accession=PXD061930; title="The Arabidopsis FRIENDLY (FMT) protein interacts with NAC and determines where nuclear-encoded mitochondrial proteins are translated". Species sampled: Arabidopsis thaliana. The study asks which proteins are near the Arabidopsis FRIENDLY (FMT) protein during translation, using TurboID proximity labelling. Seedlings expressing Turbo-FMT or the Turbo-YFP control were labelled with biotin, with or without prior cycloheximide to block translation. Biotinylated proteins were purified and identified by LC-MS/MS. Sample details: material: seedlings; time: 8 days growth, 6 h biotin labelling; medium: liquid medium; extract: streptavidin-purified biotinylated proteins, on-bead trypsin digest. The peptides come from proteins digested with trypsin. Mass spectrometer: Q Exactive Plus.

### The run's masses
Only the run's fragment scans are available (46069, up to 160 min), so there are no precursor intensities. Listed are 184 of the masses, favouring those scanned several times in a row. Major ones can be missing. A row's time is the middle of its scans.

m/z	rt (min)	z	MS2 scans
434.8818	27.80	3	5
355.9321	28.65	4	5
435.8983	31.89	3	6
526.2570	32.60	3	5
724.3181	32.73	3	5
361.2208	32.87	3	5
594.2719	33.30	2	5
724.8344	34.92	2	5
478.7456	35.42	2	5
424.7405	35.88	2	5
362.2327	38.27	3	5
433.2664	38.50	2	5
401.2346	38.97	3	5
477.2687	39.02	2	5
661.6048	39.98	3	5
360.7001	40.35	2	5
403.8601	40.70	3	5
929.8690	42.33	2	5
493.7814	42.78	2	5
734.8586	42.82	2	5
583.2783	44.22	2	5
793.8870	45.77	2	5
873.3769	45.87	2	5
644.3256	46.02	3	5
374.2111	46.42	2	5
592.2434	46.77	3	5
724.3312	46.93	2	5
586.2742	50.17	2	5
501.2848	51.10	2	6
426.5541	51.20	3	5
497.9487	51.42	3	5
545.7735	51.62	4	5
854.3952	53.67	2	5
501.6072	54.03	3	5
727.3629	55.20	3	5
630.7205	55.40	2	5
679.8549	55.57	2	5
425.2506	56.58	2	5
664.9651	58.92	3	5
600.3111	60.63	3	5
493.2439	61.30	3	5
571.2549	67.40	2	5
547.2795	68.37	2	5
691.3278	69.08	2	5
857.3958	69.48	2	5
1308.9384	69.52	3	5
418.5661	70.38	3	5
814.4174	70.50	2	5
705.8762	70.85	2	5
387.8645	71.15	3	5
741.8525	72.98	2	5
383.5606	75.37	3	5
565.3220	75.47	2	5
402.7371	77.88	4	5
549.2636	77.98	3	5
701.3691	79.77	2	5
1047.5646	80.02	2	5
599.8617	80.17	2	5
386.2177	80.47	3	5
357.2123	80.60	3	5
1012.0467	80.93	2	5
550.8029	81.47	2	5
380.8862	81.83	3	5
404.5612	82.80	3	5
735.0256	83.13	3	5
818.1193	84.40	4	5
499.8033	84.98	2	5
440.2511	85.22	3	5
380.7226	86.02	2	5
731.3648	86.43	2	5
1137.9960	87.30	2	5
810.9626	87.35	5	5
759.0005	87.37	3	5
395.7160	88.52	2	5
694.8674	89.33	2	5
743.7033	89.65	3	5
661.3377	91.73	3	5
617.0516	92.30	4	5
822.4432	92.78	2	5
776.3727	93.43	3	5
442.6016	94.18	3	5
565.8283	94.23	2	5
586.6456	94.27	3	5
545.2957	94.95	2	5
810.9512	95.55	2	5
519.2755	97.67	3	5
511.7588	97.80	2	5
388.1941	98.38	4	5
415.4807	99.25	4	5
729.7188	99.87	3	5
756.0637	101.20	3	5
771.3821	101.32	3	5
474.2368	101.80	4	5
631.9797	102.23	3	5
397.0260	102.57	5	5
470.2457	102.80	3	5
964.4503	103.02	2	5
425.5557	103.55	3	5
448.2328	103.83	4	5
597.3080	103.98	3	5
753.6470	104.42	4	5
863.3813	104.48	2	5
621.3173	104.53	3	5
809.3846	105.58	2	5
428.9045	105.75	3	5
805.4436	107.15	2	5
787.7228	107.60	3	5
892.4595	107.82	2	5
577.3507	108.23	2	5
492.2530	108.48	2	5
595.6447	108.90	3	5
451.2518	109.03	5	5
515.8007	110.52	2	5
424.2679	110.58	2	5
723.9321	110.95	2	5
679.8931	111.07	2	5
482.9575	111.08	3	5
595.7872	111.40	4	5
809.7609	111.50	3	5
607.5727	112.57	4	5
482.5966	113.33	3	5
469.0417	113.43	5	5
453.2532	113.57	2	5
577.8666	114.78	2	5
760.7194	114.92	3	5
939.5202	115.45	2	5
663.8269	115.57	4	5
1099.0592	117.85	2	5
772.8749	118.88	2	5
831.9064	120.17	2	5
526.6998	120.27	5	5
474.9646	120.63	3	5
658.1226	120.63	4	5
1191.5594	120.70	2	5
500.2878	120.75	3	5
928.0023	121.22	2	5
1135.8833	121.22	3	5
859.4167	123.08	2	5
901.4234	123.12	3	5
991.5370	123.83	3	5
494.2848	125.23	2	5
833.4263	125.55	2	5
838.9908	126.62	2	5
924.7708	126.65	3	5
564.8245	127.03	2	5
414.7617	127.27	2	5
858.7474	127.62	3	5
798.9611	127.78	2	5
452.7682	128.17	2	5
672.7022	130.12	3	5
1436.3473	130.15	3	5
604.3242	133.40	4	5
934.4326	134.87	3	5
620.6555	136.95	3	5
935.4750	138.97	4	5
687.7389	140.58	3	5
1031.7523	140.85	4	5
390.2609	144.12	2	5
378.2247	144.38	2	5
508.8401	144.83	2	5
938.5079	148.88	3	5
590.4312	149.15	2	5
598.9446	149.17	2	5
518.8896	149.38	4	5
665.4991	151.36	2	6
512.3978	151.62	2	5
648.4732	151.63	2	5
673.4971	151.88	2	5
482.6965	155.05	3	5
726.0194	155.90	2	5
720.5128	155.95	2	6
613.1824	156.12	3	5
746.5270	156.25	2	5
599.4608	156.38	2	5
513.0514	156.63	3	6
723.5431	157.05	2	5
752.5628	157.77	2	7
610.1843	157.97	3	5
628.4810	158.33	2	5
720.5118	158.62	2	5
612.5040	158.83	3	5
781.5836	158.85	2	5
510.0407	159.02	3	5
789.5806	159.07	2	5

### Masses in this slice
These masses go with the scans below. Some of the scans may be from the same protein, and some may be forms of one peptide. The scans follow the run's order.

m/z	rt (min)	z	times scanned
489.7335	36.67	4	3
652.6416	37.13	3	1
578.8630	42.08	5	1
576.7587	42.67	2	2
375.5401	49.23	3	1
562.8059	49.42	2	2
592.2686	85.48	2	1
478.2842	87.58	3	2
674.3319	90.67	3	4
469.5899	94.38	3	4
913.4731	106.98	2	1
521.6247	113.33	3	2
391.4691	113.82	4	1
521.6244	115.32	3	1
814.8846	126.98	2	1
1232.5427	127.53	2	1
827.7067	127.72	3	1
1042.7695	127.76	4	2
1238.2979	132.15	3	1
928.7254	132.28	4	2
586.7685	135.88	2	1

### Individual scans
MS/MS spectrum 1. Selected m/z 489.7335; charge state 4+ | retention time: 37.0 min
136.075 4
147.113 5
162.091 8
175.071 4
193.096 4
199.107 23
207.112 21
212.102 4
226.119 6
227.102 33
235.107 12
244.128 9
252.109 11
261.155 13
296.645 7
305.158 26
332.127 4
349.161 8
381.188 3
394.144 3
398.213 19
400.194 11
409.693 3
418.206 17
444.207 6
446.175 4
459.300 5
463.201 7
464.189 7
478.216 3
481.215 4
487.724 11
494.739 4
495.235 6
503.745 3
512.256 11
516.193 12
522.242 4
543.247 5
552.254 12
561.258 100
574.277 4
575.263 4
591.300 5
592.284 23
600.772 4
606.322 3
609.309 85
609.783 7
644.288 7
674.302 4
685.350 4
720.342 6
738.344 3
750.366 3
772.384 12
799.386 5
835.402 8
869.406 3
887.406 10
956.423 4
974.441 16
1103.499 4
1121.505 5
Suggested sequence: FSDKKPESSDPEPNHNK, probability 0.99
Ions assigned:
147.113,y1
175.071,int. SS
199.107,int. PE-CO
207.112,a2
212.102,int. PN
227.102,int. PE
235.107,b2
244.128,y2-NH3
252.109,int. NH
261.155,y2
296.645,y5-NH3++
305.158,y5++
332.127,b3-H2O
349.161,int. PNH
381.188,y3-NH3
398.213,y3
409.693,y7-NH3++
418.206,y7++
463.201,int. PNHN
494.739,b9-H2O++
495.235,y4-NH3
503.745,b9++
512.256,y4
516.193,int. PESSD
552.254,b10-H2O++
561.258,b10++
592.284,y5-NH3
606.322,b5
609.309,y5
609.783,b11++
674.302,b12++
720.342,y6-H2O
738.344,y6
835.402,y7
1103.499,b10-H2O
1121.505,b10

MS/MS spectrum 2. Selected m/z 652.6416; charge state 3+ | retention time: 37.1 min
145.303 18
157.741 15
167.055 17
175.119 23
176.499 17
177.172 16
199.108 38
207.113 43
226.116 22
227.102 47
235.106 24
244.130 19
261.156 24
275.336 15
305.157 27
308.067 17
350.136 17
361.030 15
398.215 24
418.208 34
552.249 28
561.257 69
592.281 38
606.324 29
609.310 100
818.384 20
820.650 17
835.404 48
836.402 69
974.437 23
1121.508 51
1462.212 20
Same neutral mass as scan 1, in a different charge state and at about the same time. The peaks in common include scan 1's b10, b10++, y2, y3, y5, y5++, y7 and y7++.
Suggested sequence: FSDKKPESSDPEPNHNK, probability 0.90
Ions assigned:
199.108,int. PE-CO
207.113,a2
227.102,int. PE
235.106,b2
244.130,y2-NH3
261.156,y2
305.157,y5++
350.136,b3
398.215,y3
418.208,y7++
552.249,b10-H2O++
561.257,b10++
592.281,y5-NH3
606.324,b5
609.310,y5
818.384,y7-NH3
835.404,y7
1121.508,b10

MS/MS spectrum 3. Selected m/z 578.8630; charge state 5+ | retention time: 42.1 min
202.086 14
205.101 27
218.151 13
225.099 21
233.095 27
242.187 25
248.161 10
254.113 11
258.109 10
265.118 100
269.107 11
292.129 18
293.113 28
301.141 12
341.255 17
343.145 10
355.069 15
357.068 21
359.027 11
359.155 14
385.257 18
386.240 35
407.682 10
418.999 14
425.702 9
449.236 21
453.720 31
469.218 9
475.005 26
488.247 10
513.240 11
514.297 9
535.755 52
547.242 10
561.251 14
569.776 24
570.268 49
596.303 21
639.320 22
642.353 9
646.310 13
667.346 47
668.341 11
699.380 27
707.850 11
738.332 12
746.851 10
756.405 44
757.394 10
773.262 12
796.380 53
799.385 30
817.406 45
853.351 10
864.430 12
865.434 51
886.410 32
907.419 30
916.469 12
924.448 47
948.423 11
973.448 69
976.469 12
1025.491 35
Suggested sequence: YETSHSHSSTGGTGSHGNVGGHGGGAGAPAAK, probability 0.90
Ions assigned:
218.151,y2
265.118,a2
293.113,b2
386.240,y4
514.297,y6
639.320,y16++
642.353,y8
699.380,y9
707.850,y17++
756.405,y10

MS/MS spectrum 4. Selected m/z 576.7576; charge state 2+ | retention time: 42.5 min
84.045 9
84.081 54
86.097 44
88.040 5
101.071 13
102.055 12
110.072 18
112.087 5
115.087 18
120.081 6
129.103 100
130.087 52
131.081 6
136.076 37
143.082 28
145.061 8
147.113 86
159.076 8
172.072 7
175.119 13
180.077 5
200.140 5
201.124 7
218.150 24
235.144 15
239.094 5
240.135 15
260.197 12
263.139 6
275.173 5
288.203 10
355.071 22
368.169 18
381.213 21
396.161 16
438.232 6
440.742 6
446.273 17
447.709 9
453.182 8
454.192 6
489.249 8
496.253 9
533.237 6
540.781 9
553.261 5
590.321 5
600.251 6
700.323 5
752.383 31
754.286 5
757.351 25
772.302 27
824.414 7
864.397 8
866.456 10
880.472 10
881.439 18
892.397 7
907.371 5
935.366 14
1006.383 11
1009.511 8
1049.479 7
Suggested sequence: SGGGHGFGDYAK, probability 0.99
Ions assigned:
84.081,imm. K-NH3
88.040,imm. D
110.072,imm. H
120.081,imm. F
129.103,y1-H2O
130.087,y1-NH3
136.076,imm. Y
145.061,b2
147.113,y1
172.072,int. GGG
200.140,y2-H2O
201.124,y2-NH3
218.150,y2
368.169,a5
381.213,y3
396.161,b5
447.709,y8++
453.182,b6
533.237,y11++
553.261,y5
600.251,b7
700.323,y6
754.286,b9-H2O
757.351,y7
772.302,b9
907.371,a10
935.366,b10

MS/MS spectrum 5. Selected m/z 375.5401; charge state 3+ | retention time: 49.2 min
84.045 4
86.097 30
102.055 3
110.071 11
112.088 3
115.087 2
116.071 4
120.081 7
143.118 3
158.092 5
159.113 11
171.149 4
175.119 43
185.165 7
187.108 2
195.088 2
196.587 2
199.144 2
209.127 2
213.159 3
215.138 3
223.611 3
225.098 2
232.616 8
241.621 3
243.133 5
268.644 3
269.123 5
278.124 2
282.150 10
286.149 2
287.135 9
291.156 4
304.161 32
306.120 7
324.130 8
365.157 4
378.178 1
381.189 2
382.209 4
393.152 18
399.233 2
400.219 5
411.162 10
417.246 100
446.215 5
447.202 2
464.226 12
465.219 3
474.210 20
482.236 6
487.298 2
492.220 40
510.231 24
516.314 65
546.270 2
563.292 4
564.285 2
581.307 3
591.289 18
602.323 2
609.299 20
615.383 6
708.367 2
Suggested sequence: EGHSVVVLER, probability 0.99
Ions assigned:
84.045,imm. E-H2O
86.097,imm. L/I
102.055,a1
110.071,imm. H
112.088,imm. R-NH3
158.092,y1-NH3
159.113,int. SV-CO
171.149,int. VV-CO
175.119,y1
185.165,int. VL-CO
187.108,int. SV
195.088,int. GH
199.144,int. VV
209.127,y3++
213.159,int. VL
215.138,int. LE-CO
225.098,int. HS
243.133,int. LE
286.149,y2-H2O
287.135,y2-NH3
304.161,y2
306.120,b3-H2O
324.130,b3
381.189,int. GHSV
393.152,b4-H2O
399.233,y3-H2O
400.219,y3-NH3
411.162,b4
417.246,y3
482.236,a5
492.220,b5-H2O
510.231,b5
516.314,y4
581.307,a6
591.289,b6-H2O
609.299,b6
615.383,y5
708.367,b7

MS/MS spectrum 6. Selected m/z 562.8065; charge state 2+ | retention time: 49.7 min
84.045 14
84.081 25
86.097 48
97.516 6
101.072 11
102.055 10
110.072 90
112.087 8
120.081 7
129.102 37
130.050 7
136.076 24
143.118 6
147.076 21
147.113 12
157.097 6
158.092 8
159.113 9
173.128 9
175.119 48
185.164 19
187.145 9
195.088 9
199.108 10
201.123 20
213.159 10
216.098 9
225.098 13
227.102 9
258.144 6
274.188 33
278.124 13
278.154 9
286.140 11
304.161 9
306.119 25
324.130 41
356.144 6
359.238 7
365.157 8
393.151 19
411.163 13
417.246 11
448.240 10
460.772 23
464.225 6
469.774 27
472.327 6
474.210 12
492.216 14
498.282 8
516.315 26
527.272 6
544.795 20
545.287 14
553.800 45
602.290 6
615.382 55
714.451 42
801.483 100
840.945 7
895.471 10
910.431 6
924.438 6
The same neutral mass as scan 5, in a different charge state and at about the same time. The peaks in common include scan 5's b3, b4, y1, y2, y3, y4 and y5.
Suggested sequence: EGHSVVVLER, probability 0.99
Ions assigned:
84.045,imm. E-H2O
86.097,imm. L/I
102.055,a1
110.072,imm. H
112.087,imm. R-NH3
158.092,y1-NH3
175.119,y1
185.164,int. VL-CO
195.088,int. GH
213.159,int. VL
225.098,int. HS
304.161,y2
306.119,b3-H2O
324.130,b3
393.151,b4-H2O
411.163,b4
417.246,y3
460.772,y8-H2O++
469.774,y8++
492.216,b5-H2O
498.282,y9++
516.315,y4
553.800,precursor-H2O++
615.382,y5
714.451,y6
801.483,y7

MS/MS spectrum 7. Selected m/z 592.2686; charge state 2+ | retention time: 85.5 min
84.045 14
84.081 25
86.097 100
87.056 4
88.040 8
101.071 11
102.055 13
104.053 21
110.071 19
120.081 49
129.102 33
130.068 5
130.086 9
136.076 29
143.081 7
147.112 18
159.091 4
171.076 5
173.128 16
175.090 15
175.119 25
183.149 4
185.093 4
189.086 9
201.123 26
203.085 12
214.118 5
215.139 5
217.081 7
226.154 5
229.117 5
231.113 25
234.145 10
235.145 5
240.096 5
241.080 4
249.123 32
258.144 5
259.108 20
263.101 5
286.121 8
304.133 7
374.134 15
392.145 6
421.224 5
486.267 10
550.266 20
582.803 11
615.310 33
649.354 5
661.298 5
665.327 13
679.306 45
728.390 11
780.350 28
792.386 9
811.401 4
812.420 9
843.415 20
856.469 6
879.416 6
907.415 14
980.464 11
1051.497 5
Suggested sequence: EFDIEEM[+15.9949]VR, probability 0.99
Ions assigned:
84.045,imm. E-H2O
86.097,imm. L/I
88.040,imm. D
102.055,a1
104.053,imm. M
120.081,imm. F
175.119,y1
201.123,int. DI-CO
229.117,int. DI
249.123,a2
259.108,b2-H2O
263.101,int. FD
374.134,b3-H2O
392.145,b3
421.224,y3
486.267,y4-CH4SO
550.266,y4
615.310,y5-CH4SO
661.298,y5-H2O
679.306,y5
728.390,y6-CH4SO
792.386,y6
843.415,y7-CH4SO
907.415,y7

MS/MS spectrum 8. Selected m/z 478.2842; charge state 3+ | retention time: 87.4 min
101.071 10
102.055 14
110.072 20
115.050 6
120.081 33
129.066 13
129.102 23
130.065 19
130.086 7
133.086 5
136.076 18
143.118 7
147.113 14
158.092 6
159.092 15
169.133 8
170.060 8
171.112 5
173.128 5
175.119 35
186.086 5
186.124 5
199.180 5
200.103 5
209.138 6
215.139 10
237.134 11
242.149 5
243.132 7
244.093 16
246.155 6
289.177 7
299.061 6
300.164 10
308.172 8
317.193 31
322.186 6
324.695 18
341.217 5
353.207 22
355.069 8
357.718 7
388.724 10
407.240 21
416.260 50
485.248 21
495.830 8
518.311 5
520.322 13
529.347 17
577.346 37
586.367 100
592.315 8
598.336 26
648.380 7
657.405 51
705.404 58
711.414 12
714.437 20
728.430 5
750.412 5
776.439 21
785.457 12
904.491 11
Suggested sequence: HVAVIGAGAAGLVAAR, probability 0.99
Ions assigned:
101.071,int. GA-CO
110.072,imm. H
129.066,int. GA
143.118,int. VA-CO
158.092,y1-NH3
171.112,int. VA
175.119,y1
186.086,int. GAG
200.103,int. AGA
209.138,a2
237.134,b2
242.149,int. IGA
246.155,y2
289.177,b6++
300.164,y3-NH3
308.172,b3
317.193,y3
324.695,b7++
341.217,int. AVIG
353.207,b8++
388.724,b9++
407.240,b4
416.260,y4
520.322,b5
529.347,y5
577.346,b6
586.367,y6
648.380,b7
657.405,y7
705.404,b8
711.414,y8-NH3
776.439,b9
785.457,y9
904.491,b11

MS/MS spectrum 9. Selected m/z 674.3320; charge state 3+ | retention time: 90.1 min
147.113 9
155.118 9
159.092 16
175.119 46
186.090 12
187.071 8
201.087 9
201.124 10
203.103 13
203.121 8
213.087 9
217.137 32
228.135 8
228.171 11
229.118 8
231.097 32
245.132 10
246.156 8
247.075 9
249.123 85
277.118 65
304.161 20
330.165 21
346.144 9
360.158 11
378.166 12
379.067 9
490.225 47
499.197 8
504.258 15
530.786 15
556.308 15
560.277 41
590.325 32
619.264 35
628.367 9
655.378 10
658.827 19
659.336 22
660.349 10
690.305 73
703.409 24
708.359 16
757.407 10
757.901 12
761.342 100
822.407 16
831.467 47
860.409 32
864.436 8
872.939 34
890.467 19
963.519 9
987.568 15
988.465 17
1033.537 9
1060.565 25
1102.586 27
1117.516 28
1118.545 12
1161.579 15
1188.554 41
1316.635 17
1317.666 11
Suggested sequence: FETEVVKAEQVAAEGEER, probability 0.99
Ions assigned:
175.119,y1
187.071,int. EG
201.087,int. AE
201.124,int. EV-CO
203.103,int. ET-CO
213.087,int. ET-H2O
228.135,int. QV
228.171,int. VK
229.118,int. EV
231.097,int. ET
249.123,a2
277.118,b2
304.161,y2
330.165,int. TEV
360.158,b3-H2O
378.166,b3
490.225,y4
619.264,y5
658.827,y12++
690.305,y6
708.359,y13++
757.901,y14++
761.342,y7
822.407,y15++
860.409,y8
864.436,y16-NH3++
872.939,y16++
988.465,y9
1117.516,y10
1161.579,b10
1188.554,y11
1316.635,y12

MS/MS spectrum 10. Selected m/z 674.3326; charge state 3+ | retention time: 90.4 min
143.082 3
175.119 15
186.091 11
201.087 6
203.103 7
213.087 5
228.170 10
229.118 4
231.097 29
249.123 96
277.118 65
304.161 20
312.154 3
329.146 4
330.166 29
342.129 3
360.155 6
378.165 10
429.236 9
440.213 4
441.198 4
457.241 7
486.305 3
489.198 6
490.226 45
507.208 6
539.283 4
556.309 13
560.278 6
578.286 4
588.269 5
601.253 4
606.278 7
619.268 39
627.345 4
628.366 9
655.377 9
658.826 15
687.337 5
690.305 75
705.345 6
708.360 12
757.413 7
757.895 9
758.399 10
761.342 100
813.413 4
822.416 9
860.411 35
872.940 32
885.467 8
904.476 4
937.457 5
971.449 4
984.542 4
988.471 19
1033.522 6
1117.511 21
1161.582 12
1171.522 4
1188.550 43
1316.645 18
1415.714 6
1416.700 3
The same precursor as scan 9 and at about the same time. Recurring here: scan 9's y10, y11, y12, y12++, y13++, y14++, y15++ and y16++.
Suggested sequence: FETEVVKAEQVAAEGEER, probability 0.99
Ions assigned:
143.082,int. AA
175.119,y1
201.087,int. AE
203.103,int. ET-CO
213.087,int. ET-H2O
228.170,int. VK
229.118,int. EV
231.097,int. ET
249.123,a2
277.118,b2
304.161,y2
312.154,int. TEV-H2O
329.146,int. AEQ
330.166,int. TEV
360.155,b3-H2O
378.165,b3
429.236,int. TEVV
457.241,int. KAEQ
489.198,b4-H2O
490.226,y4
507.208,b4
578.286,a5
588.269,b5-H2O
601.253,y5-H2O
606.278,b5
619.268,y5
658.826,y12++
687.337,b6-H2O
690.305,y6
705.345,b6
708.360,y13++
757.895,y14++
758.399,y14++ 13C
761.342,y7
813.413,y15-H2O++
822.416,y15++
860.411,y8
872.940,y16++
904.476,b8
937.457,y17++
971.449,y9-NH3
988.471,y9
1033.522,b9
1117.511,y10
1161.582,b10
1171.522,y11-NH3
1188.550,y11
1316.645,y12
1415.714,y13

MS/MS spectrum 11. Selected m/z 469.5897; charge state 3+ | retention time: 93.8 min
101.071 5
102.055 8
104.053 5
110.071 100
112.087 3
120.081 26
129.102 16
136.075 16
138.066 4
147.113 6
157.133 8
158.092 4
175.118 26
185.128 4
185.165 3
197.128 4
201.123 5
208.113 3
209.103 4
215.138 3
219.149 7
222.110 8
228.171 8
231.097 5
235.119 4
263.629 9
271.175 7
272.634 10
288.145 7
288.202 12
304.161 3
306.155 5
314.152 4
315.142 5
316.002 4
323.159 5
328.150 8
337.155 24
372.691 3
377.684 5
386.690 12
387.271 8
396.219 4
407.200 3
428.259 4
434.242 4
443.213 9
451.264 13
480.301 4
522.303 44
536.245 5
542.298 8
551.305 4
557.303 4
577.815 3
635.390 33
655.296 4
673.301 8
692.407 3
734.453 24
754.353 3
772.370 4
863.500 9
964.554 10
Suggested sequence: HPAHTEVLAYLR, probability 0.99
Ions assigned:
102.055,imm. E
110.071,imm. H
112.087,imm. R-NH3
136.075,imm. Y
157.133,int. LA-CO
158.092,y1-NH3
175.118,y1
185.128,int. LA
209.103,int. AH
222.110,b4++
231.097,int. TE
235.119,b2
263.629,b5-H2O++
271.175,y2-NH3
272.634,b5++
288.145,b3-H2O
288.202,y2
306.155,b3
328.150,b6-H2O++
337.155,b6++
377.684,b7-H2O++
386.690,b7++
407.200,int. PAHT
434.242,y3-NH3
443.213,b4
451.264,y3
522.303,y4
536.245,int. PAHTE
542.298,y9-H2O++
551.305,y9++
577.815,y10-H2O++
635.390,y5
655.296,b6-H2O
673.301,b6
734.453,y6
754.353,b7-H2O
772.370,b7
863.500,y7
964.554,y8

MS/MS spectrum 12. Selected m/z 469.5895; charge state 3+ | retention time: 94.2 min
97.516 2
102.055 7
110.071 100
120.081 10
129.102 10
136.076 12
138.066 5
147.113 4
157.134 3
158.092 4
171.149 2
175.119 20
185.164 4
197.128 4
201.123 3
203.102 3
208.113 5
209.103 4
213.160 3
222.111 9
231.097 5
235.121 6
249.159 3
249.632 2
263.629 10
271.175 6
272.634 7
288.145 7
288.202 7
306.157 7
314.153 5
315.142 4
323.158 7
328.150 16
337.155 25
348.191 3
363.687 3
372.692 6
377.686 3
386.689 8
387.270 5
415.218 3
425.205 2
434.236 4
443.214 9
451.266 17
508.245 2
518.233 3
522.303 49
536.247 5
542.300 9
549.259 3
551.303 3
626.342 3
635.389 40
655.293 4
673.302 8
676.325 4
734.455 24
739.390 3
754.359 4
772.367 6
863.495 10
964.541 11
Same precursor as scan 11 and at about the same time. The peaks in common include scan 11's y2, y3, y4, y5, y6, y7, y8 and y9++.
Suggested sequence: HPAHTEVLAYLR, probability 0.99
Ions assigned:
102.055,imm. E
110.071,imm. H
136.076,imm. Y
158.092,y1-NH3
175.119,y1
185.164,int. VL-CO
203.102,int. TE-CO
209.103,int. AH
213.160,int. VL
222.111,b4++
231.097,int. TE
235.121,b2
263.629,b5-H2O++
271.175,y2-NH3
272.634,b5++
288.145,b3-H2O
288.202,y2
306.157,b3
328.150,b6-H2O++
337.155,b6++
348.191,int. LAY
377.686,b7-H2O++
386.689,b7++
415.218,a4
425.205,b4-H2O
434.236,y3-NH3
443.214,b4
451.266,y3
522.303,y4
536.247,int. PAHTE
542.300,y9-H2O++
551.303,y9++
626.342,y11-H2O++
635.389,y5
655.293,b6-H2O
673.302,b6
734.455,y6
754.359,b7-H2O
772.367,b7
863.495,y7
964.541,y8

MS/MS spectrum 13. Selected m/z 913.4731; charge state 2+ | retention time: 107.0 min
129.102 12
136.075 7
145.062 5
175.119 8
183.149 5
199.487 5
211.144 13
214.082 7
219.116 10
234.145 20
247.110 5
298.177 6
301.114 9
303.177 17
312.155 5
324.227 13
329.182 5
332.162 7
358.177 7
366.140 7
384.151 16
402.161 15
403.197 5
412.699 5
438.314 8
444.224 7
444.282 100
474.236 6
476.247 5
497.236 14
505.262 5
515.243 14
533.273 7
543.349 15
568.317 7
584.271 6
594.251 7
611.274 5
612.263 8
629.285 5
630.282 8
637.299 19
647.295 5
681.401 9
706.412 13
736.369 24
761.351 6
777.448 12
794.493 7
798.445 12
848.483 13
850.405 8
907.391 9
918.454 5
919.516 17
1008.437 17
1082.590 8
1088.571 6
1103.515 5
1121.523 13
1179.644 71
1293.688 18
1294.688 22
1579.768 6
Suggested sequence: SGSSTLNPYAAAYVPLSK, probability 0.99
Ions assigned:
129.102,y1-H2O
136.075,imm. Y
145.062,b2
183.149,int. PL-CO
211.144,int. PL
214.082,b3-H2O
234.145,y2
298.177,int. PLS
301.114,b4-H2O
329.182,int. TLN
332.162,int. PYA
402.161,b5-H2O
403.197,int. PYAA
444.282,y4
474.236,int. PYAAA
515.243,b6-H2O
543.349,y5
629.285,b7-H2O
630.282,b7-NH3
637.299,int. PYAAAY
647.295,b7
706.412,y6
777.448,y7
848.483,y8
919.516,y9
1082.590,y10
1103.515,b12-NH3
1179.644,y11
1293.688,y12
1294.688,y12 13C

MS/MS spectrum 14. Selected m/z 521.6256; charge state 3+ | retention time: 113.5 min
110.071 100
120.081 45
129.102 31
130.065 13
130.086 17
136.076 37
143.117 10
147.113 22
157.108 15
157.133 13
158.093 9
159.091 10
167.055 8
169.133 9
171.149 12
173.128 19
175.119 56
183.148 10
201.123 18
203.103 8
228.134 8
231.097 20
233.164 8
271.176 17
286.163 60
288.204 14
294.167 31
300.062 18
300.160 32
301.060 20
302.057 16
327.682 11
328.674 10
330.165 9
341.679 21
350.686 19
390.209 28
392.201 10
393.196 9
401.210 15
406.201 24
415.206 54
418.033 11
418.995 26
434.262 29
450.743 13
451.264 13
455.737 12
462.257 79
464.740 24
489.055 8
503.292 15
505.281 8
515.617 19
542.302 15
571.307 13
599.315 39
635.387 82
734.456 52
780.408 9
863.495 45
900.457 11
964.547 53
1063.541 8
Against scan 11, this peptide measures about 156.11 Da heavier. The peaks in common include scan 11's y1, y2, y3, y5, y6, y7 and y8. Shifted by that mass, divided by the ion's charge: scan 11's b3 to 462.257 (b4 here), b4 to 599.315 (b5 here), b4++ to 300.160 (b5++ here), b5++ to 350.686 (b6++ here), b6++ to 415.206 (b7++ here).
Suggested sequence: RHPAHTEVLAYLR, probability 0.99
Ions assigned:
110.071,imm. H
136.076,imm. Y
157.108,y1-H2O
158.093,y1-NH3
175.119,y1
203.103,int. TE-CO
231.097,int. TE
271.176,y2-NH3
288.204,y2
294.167,b2
300.160,b5++
330.165,int. TEV
341.679,b6-H2O++
350.686,b6++
406.201,b7-H2O++
415.206,b7++
434.262,a4
451.264,y3
455.737,b8-H2O++
462.257,b4
464.740,b8++
505.281,y4-NH3
515.617,precursor-H2O+++
542.302,y9-H2O++
599.315,b5
635.387,y5
734.456,y6
863.495,y7
964.547,y8

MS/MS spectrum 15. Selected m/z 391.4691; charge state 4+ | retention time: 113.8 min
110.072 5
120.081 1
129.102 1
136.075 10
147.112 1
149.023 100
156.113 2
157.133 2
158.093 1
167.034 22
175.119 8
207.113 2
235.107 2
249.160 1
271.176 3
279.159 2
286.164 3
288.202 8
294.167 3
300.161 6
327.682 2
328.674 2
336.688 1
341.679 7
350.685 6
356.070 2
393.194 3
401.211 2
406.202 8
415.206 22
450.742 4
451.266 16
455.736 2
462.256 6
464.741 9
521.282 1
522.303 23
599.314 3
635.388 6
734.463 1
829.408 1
Same neutral mass as scan 14, in a different charge state and at about the same time. Recurring here: that scan's b5++, b6++, b7++, b8++, y1, y2, y3 and y5.
Suggested sequence: RHPAHTEVLAYLR, probability 0.99
Ions assigned:
110.072,imm. H
136.075,imm. Y
158.093,y1-NH3
175.119,y1
207.113,int. AY-CO
235.107,int. AY
271.176,y2-NH3
288.202,y2
294.167,b2
300.161,b5++
341.679,b6-H2O++
350.685,b6++
406.202,b7-H2O++
415.206,b7++
451.266,y3
455.736,b8-H2O++
462.256,b4
464.741,b8++
521.282,b9++
522.303,y4
599.314,b5
635.388,y5
829.408,b7

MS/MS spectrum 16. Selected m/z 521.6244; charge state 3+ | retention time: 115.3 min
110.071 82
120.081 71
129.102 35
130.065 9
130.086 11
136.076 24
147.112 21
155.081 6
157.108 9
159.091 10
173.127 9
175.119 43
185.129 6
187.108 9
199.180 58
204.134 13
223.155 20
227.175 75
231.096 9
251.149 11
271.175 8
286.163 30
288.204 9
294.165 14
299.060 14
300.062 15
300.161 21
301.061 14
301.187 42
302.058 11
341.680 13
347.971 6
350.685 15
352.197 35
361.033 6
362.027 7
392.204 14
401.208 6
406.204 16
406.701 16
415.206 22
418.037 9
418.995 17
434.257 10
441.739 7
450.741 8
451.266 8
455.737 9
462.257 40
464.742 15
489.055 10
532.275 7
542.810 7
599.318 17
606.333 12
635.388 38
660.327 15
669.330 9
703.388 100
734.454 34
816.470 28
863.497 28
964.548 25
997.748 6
Same precursor as scan 14, but 2 min later. The peaks in common include scan 14's b8++, y1, y2, y3, y5, y6, y7 and y8.
Suggested sequence: RHPAHTEVLAYLR, probability 0.99
Ions assigned:
110.071,imm. H
136.076,imm. Y
157.108,y1-H2O
175.119,y1
187.108,b3-H2O++
271.175,y2-NH3
288.204,y2
294.165,b2
300.161,b5++
341.680,b6-H2O++
350.685,b6++
406.204,b7-H2O++
415.206,b7++
451.266,y3
455.737,b8-H2O++
462.257,b4
464.742,b8++
599.318,b5
635.388,y5
734.454,y6
863.497,y7
964.548,y8

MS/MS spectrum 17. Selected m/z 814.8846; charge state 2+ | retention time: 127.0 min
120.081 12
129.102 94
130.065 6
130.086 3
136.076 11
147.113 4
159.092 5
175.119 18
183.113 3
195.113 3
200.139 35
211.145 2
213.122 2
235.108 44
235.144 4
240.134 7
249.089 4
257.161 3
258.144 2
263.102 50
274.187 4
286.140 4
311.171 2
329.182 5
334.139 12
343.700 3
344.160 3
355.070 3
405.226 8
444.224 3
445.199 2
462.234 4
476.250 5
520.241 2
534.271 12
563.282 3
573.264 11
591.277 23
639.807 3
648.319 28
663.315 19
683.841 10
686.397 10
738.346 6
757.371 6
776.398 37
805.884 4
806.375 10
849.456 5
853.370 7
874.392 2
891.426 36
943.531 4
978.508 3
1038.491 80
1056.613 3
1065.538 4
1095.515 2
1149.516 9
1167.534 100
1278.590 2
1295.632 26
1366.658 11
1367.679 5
Suggested sequence: DFAKEFDIEEMVR, probability 0.99
Ions assigned:
120.081,imm. F
175.119,y1
200.139,int. AK
235.108,a2
240.134,int. KE-H2O
257.161,y2-NH3
258.144,int. KE
263.102,b2
274.187,y2
311.171,int. AKE-H2O
329.182,int. AKE
334.139,b3
405.226,y3
444.224,b4-H2O
462.234,b4
476.250,int. FAKE
520.241,int. KEFD
534.271,y4
563.282,a5
573.264,b5-H2O
591.277,b5
639.807,y10-NH3++
648.319,y10++
663.315,y5
683.841,y11++
738.346,b6
757.371,y12++
776.398,y6
805.884,precursor-H2O++
806.375,precursor-NH3++
853.370,b7
874.392,y7-NH3
891.426,y7
1038.491,y8
1149.516,y9-H2O
1167.534,y9
1295.632,y10
1366.658,y11

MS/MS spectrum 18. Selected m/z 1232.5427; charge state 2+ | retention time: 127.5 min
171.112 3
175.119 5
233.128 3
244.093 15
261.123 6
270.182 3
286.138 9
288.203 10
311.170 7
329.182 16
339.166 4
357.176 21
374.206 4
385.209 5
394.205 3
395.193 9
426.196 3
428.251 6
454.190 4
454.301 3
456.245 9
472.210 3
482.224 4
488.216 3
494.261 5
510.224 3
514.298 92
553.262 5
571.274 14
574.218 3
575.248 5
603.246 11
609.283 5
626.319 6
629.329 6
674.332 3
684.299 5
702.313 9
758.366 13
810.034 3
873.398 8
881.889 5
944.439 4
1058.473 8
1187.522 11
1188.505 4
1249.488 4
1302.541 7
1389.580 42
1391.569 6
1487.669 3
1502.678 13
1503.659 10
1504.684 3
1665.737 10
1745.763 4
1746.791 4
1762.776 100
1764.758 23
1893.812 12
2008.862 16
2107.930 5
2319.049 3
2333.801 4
Suggested sequence: ADGLVDMPYISDENADEDPEIR, probability 0.99
Ions assigned:
171.112,int. GL
175.119,y1
233.128,int. PY-CO
244.093,b3
261.123,int. PY
270.182,int. GLV
286.138,int. DGL
288.203,y2
329.182,a4
339.166,b4-H2O
357.176,b4
374.206,int. PYI
385.209,int. DGLV
428.251,a5
456.245,b5
514.298,y4
553.262,b6-H2O
571.274,b6
629.329,y5
684.299,b7-H2O
702.313,b7
758.366,y6
873.398,y7
881.889,y15++
944.439,y8
1058.473,y9
1187.522,y10
1188.505,y21-NH3++
1302.541,y11
1389.580,y12
1502.678,y13
1665.737,y14
1745.763,y15-NH3
1762.776,y15
1893.812,y16
2008.862,y17
2107.930,y18

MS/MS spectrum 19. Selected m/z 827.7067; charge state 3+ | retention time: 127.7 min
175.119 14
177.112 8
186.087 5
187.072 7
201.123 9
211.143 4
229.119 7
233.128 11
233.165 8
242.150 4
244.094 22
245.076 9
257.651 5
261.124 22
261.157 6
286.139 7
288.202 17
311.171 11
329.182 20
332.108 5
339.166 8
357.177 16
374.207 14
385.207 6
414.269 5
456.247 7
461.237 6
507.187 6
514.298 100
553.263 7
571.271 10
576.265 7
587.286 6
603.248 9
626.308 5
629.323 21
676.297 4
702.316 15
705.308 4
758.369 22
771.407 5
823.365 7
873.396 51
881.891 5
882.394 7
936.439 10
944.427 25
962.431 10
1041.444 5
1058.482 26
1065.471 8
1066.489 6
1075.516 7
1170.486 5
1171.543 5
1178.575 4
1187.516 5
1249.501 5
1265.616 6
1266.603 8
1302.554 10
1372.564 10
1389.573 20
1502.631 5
Suggested sequence: ADGLVDM[+15.9949]PYISDENADEDPEIR as its M+1 isotope, probability 0.85
Ions assigned:
175.119,y1
186.087,int. NA
187.072,b2
201.123,int. IS
233.128,int. PY-CO
244.094,b3
245.076,int. DE
257.651,y4++
261.124,int. PY
286.139,int. DGL
288.202,y2
329.182,a4
332.108,int. SDE
339.166,b4-H2O
357.177,b4
374.207,int. PYI
385.207,int. DGLV
456.247,b5
461.237,int. PYIS
514.298,y4
553.263,b6-H2O
571.271,b6
576.265,int. PYISD
629.323,y5
705.308,int. PYISDE
758.369,y6
873.396,y7
881.891,y15++
882.394,y15++ 13C
944.427,y8
1041.444,y9-NH3
1058.482,y9
1170.486,y10-NH3
1187.516,y10
1302.554,y11
1372.564,y12-NH3
1389.573,y12

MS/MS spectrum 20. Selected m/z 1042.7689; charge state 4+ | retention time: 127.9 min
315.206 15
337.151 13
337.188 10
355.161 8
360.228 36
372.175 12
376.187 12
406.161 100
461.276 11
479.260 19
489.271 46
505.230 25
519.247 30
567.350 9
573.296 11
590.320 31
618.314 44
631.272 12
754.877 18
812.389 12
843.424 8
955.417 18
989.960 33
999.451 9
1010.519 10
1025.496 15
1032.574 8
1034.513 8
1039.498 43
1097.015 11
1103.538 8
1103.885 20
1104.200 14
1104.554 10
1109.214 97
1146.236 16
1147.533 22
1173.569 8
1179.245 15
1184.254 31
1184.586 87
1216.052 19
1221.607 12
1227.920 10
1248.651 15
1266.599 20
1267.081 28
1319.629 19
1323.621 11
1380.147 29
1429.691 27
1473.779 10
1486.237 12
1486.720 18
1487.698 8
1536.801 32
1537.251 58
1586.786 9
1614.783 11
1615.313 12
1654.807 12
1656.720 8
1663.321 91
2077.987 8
Suggested sequence: IVFEEPQPGVTIVNLTHTDVPEEDRYGNATVVENTER, probability 0.90
Ions assigned:
337.151,int. EPQ-H2O
355.161,int. EPQ
360.228,b3
376.187,int. VFE
406.161,int. FEE
461.276,a4
479.260,int. PQPGV
489.271,b4
505.230,int. VFEE
519.247,y4
567.350,int. PGVTIV
590.320,a5
618.314,b5
631.272,y5-NH3
754.877,y13++
812.389,y14++
843.424,b7
989.960,y17++
1039.498,y18++
1097.015,y19++
1109.214,y30+++
1147.533,y20++
1184.254,y32+++
1184.586,y32+++ 13C
1216.052,y21++
1266.599,y22++
1380.147,y24++
1429.691,y25++
1486.237,y26++
1614.783,y29++
1654.807,y30-NH3++
1663.321,y30++
2077.987,y18

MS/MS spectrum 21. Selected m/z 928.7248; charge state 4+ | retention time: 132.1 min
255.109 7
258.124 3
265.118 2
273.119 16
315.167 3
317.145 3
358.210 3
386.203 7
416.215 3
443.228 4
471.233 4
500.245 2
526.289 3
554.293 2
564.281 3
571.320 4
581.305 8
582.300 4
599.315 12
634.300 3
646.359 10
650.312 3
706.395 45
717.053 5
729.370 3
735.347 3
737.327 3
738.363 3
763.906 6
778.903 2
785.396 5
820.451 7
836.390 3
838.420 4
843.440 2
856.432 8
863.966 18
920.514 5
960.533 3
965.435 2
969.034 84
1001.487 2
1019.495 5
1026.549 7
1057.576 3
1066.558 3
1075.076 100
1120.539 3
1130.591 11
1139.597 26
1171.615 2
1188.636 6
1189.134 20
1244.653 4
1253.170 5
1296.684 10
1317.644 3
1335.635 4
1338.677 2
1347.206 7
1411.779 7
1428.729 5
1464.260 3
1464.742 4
Suggested sequence: GSQIGGVWAYTSQVEPDPLSLDPTRPVVHSSLYR, probability 0.99
Ions assigned:
255.109,b3-H2O
258.124,int. WA
265.118,int. YT
273.119,b3
315.167,int. SQV
317.145,int. TSQ
358.210,a4
386.203,b4
416.215,int. TSQV
443.228,b5
500.245,b6
526.289,int. PLSLD
571.320,a7
581.305,b7-H2O
599.315,b7
646.359,y17+++
706.395,y12++
717.053,y19+++
763.906,y13++
785.396,b8
820.451,y14++
838.420,b9-H2O
843.440,y7-H2O
856.432,b9
863.966,y15++
920.514,y16++
960.533,y8
969.034,y17++
1001.487,b10-H2O
1019.495,b10
1026.549,y18++
1057.576,y9
1066.558,y19-NH3++
1075.076,y19++
1120.539,b11
1130.591,y20-H2O++
1139.597,y20++
1189.134,y21++
1244.653,y22-NH3++
1253.170,y22++
1296.684,y23++
1335.635,b13
1338.677,y24-NH3++
1347.206,y24++
1411.779,y12
1428.729,y25++
1464.260,y26++

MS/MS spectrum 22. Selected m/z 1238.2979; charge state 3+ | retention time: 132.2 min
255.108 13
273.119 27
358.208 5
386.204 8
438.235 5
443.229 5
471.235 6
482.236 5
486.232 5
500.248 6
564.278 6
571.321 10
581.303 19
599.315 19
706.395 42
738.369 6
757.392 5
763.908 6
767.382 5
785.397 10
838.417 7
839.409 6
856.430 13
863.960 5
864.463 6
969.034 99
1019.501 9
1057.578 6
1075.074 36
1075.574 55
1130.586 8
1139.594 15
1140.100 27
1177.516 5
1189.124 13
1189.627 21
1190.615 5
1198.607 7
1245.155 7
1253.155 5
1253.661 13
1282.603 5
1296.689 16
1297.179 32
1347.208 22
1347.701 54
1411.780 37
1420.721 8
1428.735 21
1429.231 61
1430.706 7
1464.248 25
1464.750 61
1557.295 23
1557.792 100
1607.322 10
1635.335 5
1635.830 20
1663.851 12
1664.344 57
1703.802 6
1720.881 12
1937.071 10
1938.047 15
Suggested sequence: GSQIGGVWAYTSQVEPDPLSLDPTRPVVHSSLYR as its M+1 isotope, probability 0.55; GSQIGGVWAYTSQ[+0.9840]VEPDPLSLDPTRPVVHSSLYR, probability 0.45
The 1 Da shift has two readings: isotope or deamidation.
Ions assigned (first sequence):
255.108,b3-H2O
273.119,b3
358.208,a4
386.204,b4
443.229,b5
482.236,b6-H2O
500.248,b6
571.321,a7
581.303,b7-H2O
599.315,b7
706.395,y12++
763.908,y13++
767.382,b8-H2O
785.397,b8
838.417,b9-H2O
839.409,b9-NH3
856.430,b9
863.960,y15++
864.463,y15++ 13C
969.034,y17++
1019.501,b10
1057.578,y9
1075.074,y19++
1075.574,y19++ 13C
1130.586,y20-H2O++
1139.594,y20++
1140.100,y20++ 13C
1189.124,y21++
1189.627,y21++ 13C
1253.155,y22++
1253.661,y22++ 13C
1296.689,y23++
1347.208,y24++
1347.701,y24++ 13C
1411.780,y12
1428.735,y25++
1429.231,y25++ 13C
1464.248,y26++
1464.750,y26++ 13C
1557.295,y27++
1557.792,y27++ 13C
1635.335,y29++
1635.830,y29++ 13C
1663.851,y30++
1664.344,y30++ 13C
1937.071,y17

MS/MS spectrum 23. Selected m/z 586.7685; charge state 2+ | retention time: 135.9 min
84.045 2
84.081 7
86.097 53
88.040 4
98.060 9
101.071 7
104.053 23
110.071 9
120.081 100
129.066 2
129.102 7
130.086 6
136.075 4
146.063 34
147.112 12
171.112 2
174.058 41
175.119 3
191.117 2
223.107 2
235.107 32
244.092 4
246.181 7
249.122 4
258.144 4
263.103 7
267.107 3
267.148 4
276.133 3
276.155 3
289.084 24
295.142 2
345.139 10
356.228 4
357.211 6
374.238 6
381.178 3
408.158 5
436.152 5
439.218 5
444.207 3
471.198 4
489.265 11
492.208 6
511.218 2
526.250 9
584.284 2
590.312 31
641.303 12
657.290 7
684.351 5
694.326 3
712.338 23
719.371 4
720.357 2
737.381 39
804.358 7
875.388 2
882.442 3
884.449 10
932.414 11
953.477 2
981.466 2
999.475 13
Suggested sequence: [+42.0106]-MDFFTDQVK, probability 0.99
Ions assigned:
84.045,imm. Q-NH3
84.081,imm. K-NH3
88.040,imm. D
101.071,imm. Q
104.053,imm. M
120.081,imm. F
129.102,y1-H2O
130.086,y1-NH3
146.063,a1
147.112,y1
174.058,b1
235.107,int. DF-CO
244.092,int. DQ
246.181,y2
249.122,int. FT
263.103,int. DF
267.148,int. FF-CO
289.084,b2
295.142,int. FF
345.139,int. TDQ
356.228,y3-H2O
357.211,y3-NH3
374.238,y3
408.158,a3
436.152,b3
444.207,int. TDQV
489.265,y4
492.208,int. FTDQ
511.218,int. DFFT
590.312,y5
719.371,y6-H2O
720.357,y6-NH3
737.381,y6
884.449,y7
981.466,y8-H2O
999.475,y8

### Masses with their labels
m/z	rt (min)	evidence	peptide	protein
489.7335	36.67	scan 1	FSDKKPESSDPEPNHNK	NRP1
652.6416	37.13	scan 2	FSDKKPESSDPEPNHNK	NRP1
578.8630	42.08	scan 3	YETSHSHSSTGGTGSHGNVGGHGGGAGAPAAK	NRP1
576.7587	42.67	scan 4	SGGGHGFGDYAK	NRP1
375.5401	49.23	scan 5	EGHSVVVLER	At1g12200
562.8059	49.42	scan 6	EGHSVVVLER	At1g12200
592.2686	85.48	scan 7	EFDIEEM[+15.9949]VR	At1g12200
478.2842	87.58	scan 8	HVAVIGAGAAGLVAAR	At1g12200 (or a close relative)
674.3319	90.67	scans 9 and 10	FETEVVKAEQVAAEGEER	At1g12200
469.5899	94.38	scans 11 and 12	HPAHTEVLAYLR	At1g12200
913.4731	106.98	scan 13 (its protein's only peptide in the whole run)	SGSSTLNPYAAAYVPLSK	CID6 (rests on one peptide)
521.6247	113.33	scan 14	RHPAHTEVLAYLR	At1g12200
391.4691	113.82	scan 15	RHPAHTEVLAYLR	At1g12200
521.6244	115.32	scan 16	RHPAHTEVLAYLR	At1g12200
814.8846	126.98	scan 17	DFAKEFDIEEMVR	At1g12200
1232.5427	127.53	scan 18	ADGLVDMPYISDENADEDPEIR	MEC18.18
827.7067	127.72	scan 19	ADGLVDM[+15.9949]PYISDENADEDPEIR as its M+1 isotope	MEC18.18
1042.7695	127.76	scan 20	IVFEEPQPGVTIVNLTHTDVPEEDRYGNATVVENTER	MEC18.18
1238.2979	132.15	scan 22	GSQIGGVWAYTSQVEPDPLSLDPTRPVVHSSLYR as its M+1 isotope (uncertain)	At1g12200
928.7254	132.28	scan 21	GSQIGGVWAYTSQVEPDPLSLDPTRPVVHSSLYR	At1g12200
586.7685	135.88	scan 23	[+42.0106]-MDFFTDQVK	NRP1

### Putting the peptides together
- Scans 1, 2, 3, 4 and 23: 4 peptides of Nodulin-related protein 1 (NRP1, Q9ZQ80). These scans cover residues 1-9, 12-28, 132-163 and 169-180 of its 187 residues.
- Scans 5, 6, 7, 8, 9, 10, 11, 12, 14, 15, 16, 17, 21 and 22: 8 peptides of Flavin-containing monooxygenase FMO GS-OX-like 2 (At1g12200, Q9FWW9). These scans cover residues 13-28, 33-76 and 107-150 of its 465 residues. 1 of the peptides could also come from a close relative.
- Scans 18, 19 and 20: 2 peptides of Aha1 domain-containing protein (MEC18.18, Q9LHL7). These scans cover residues 106-127 and 306-342 of its 360 residues.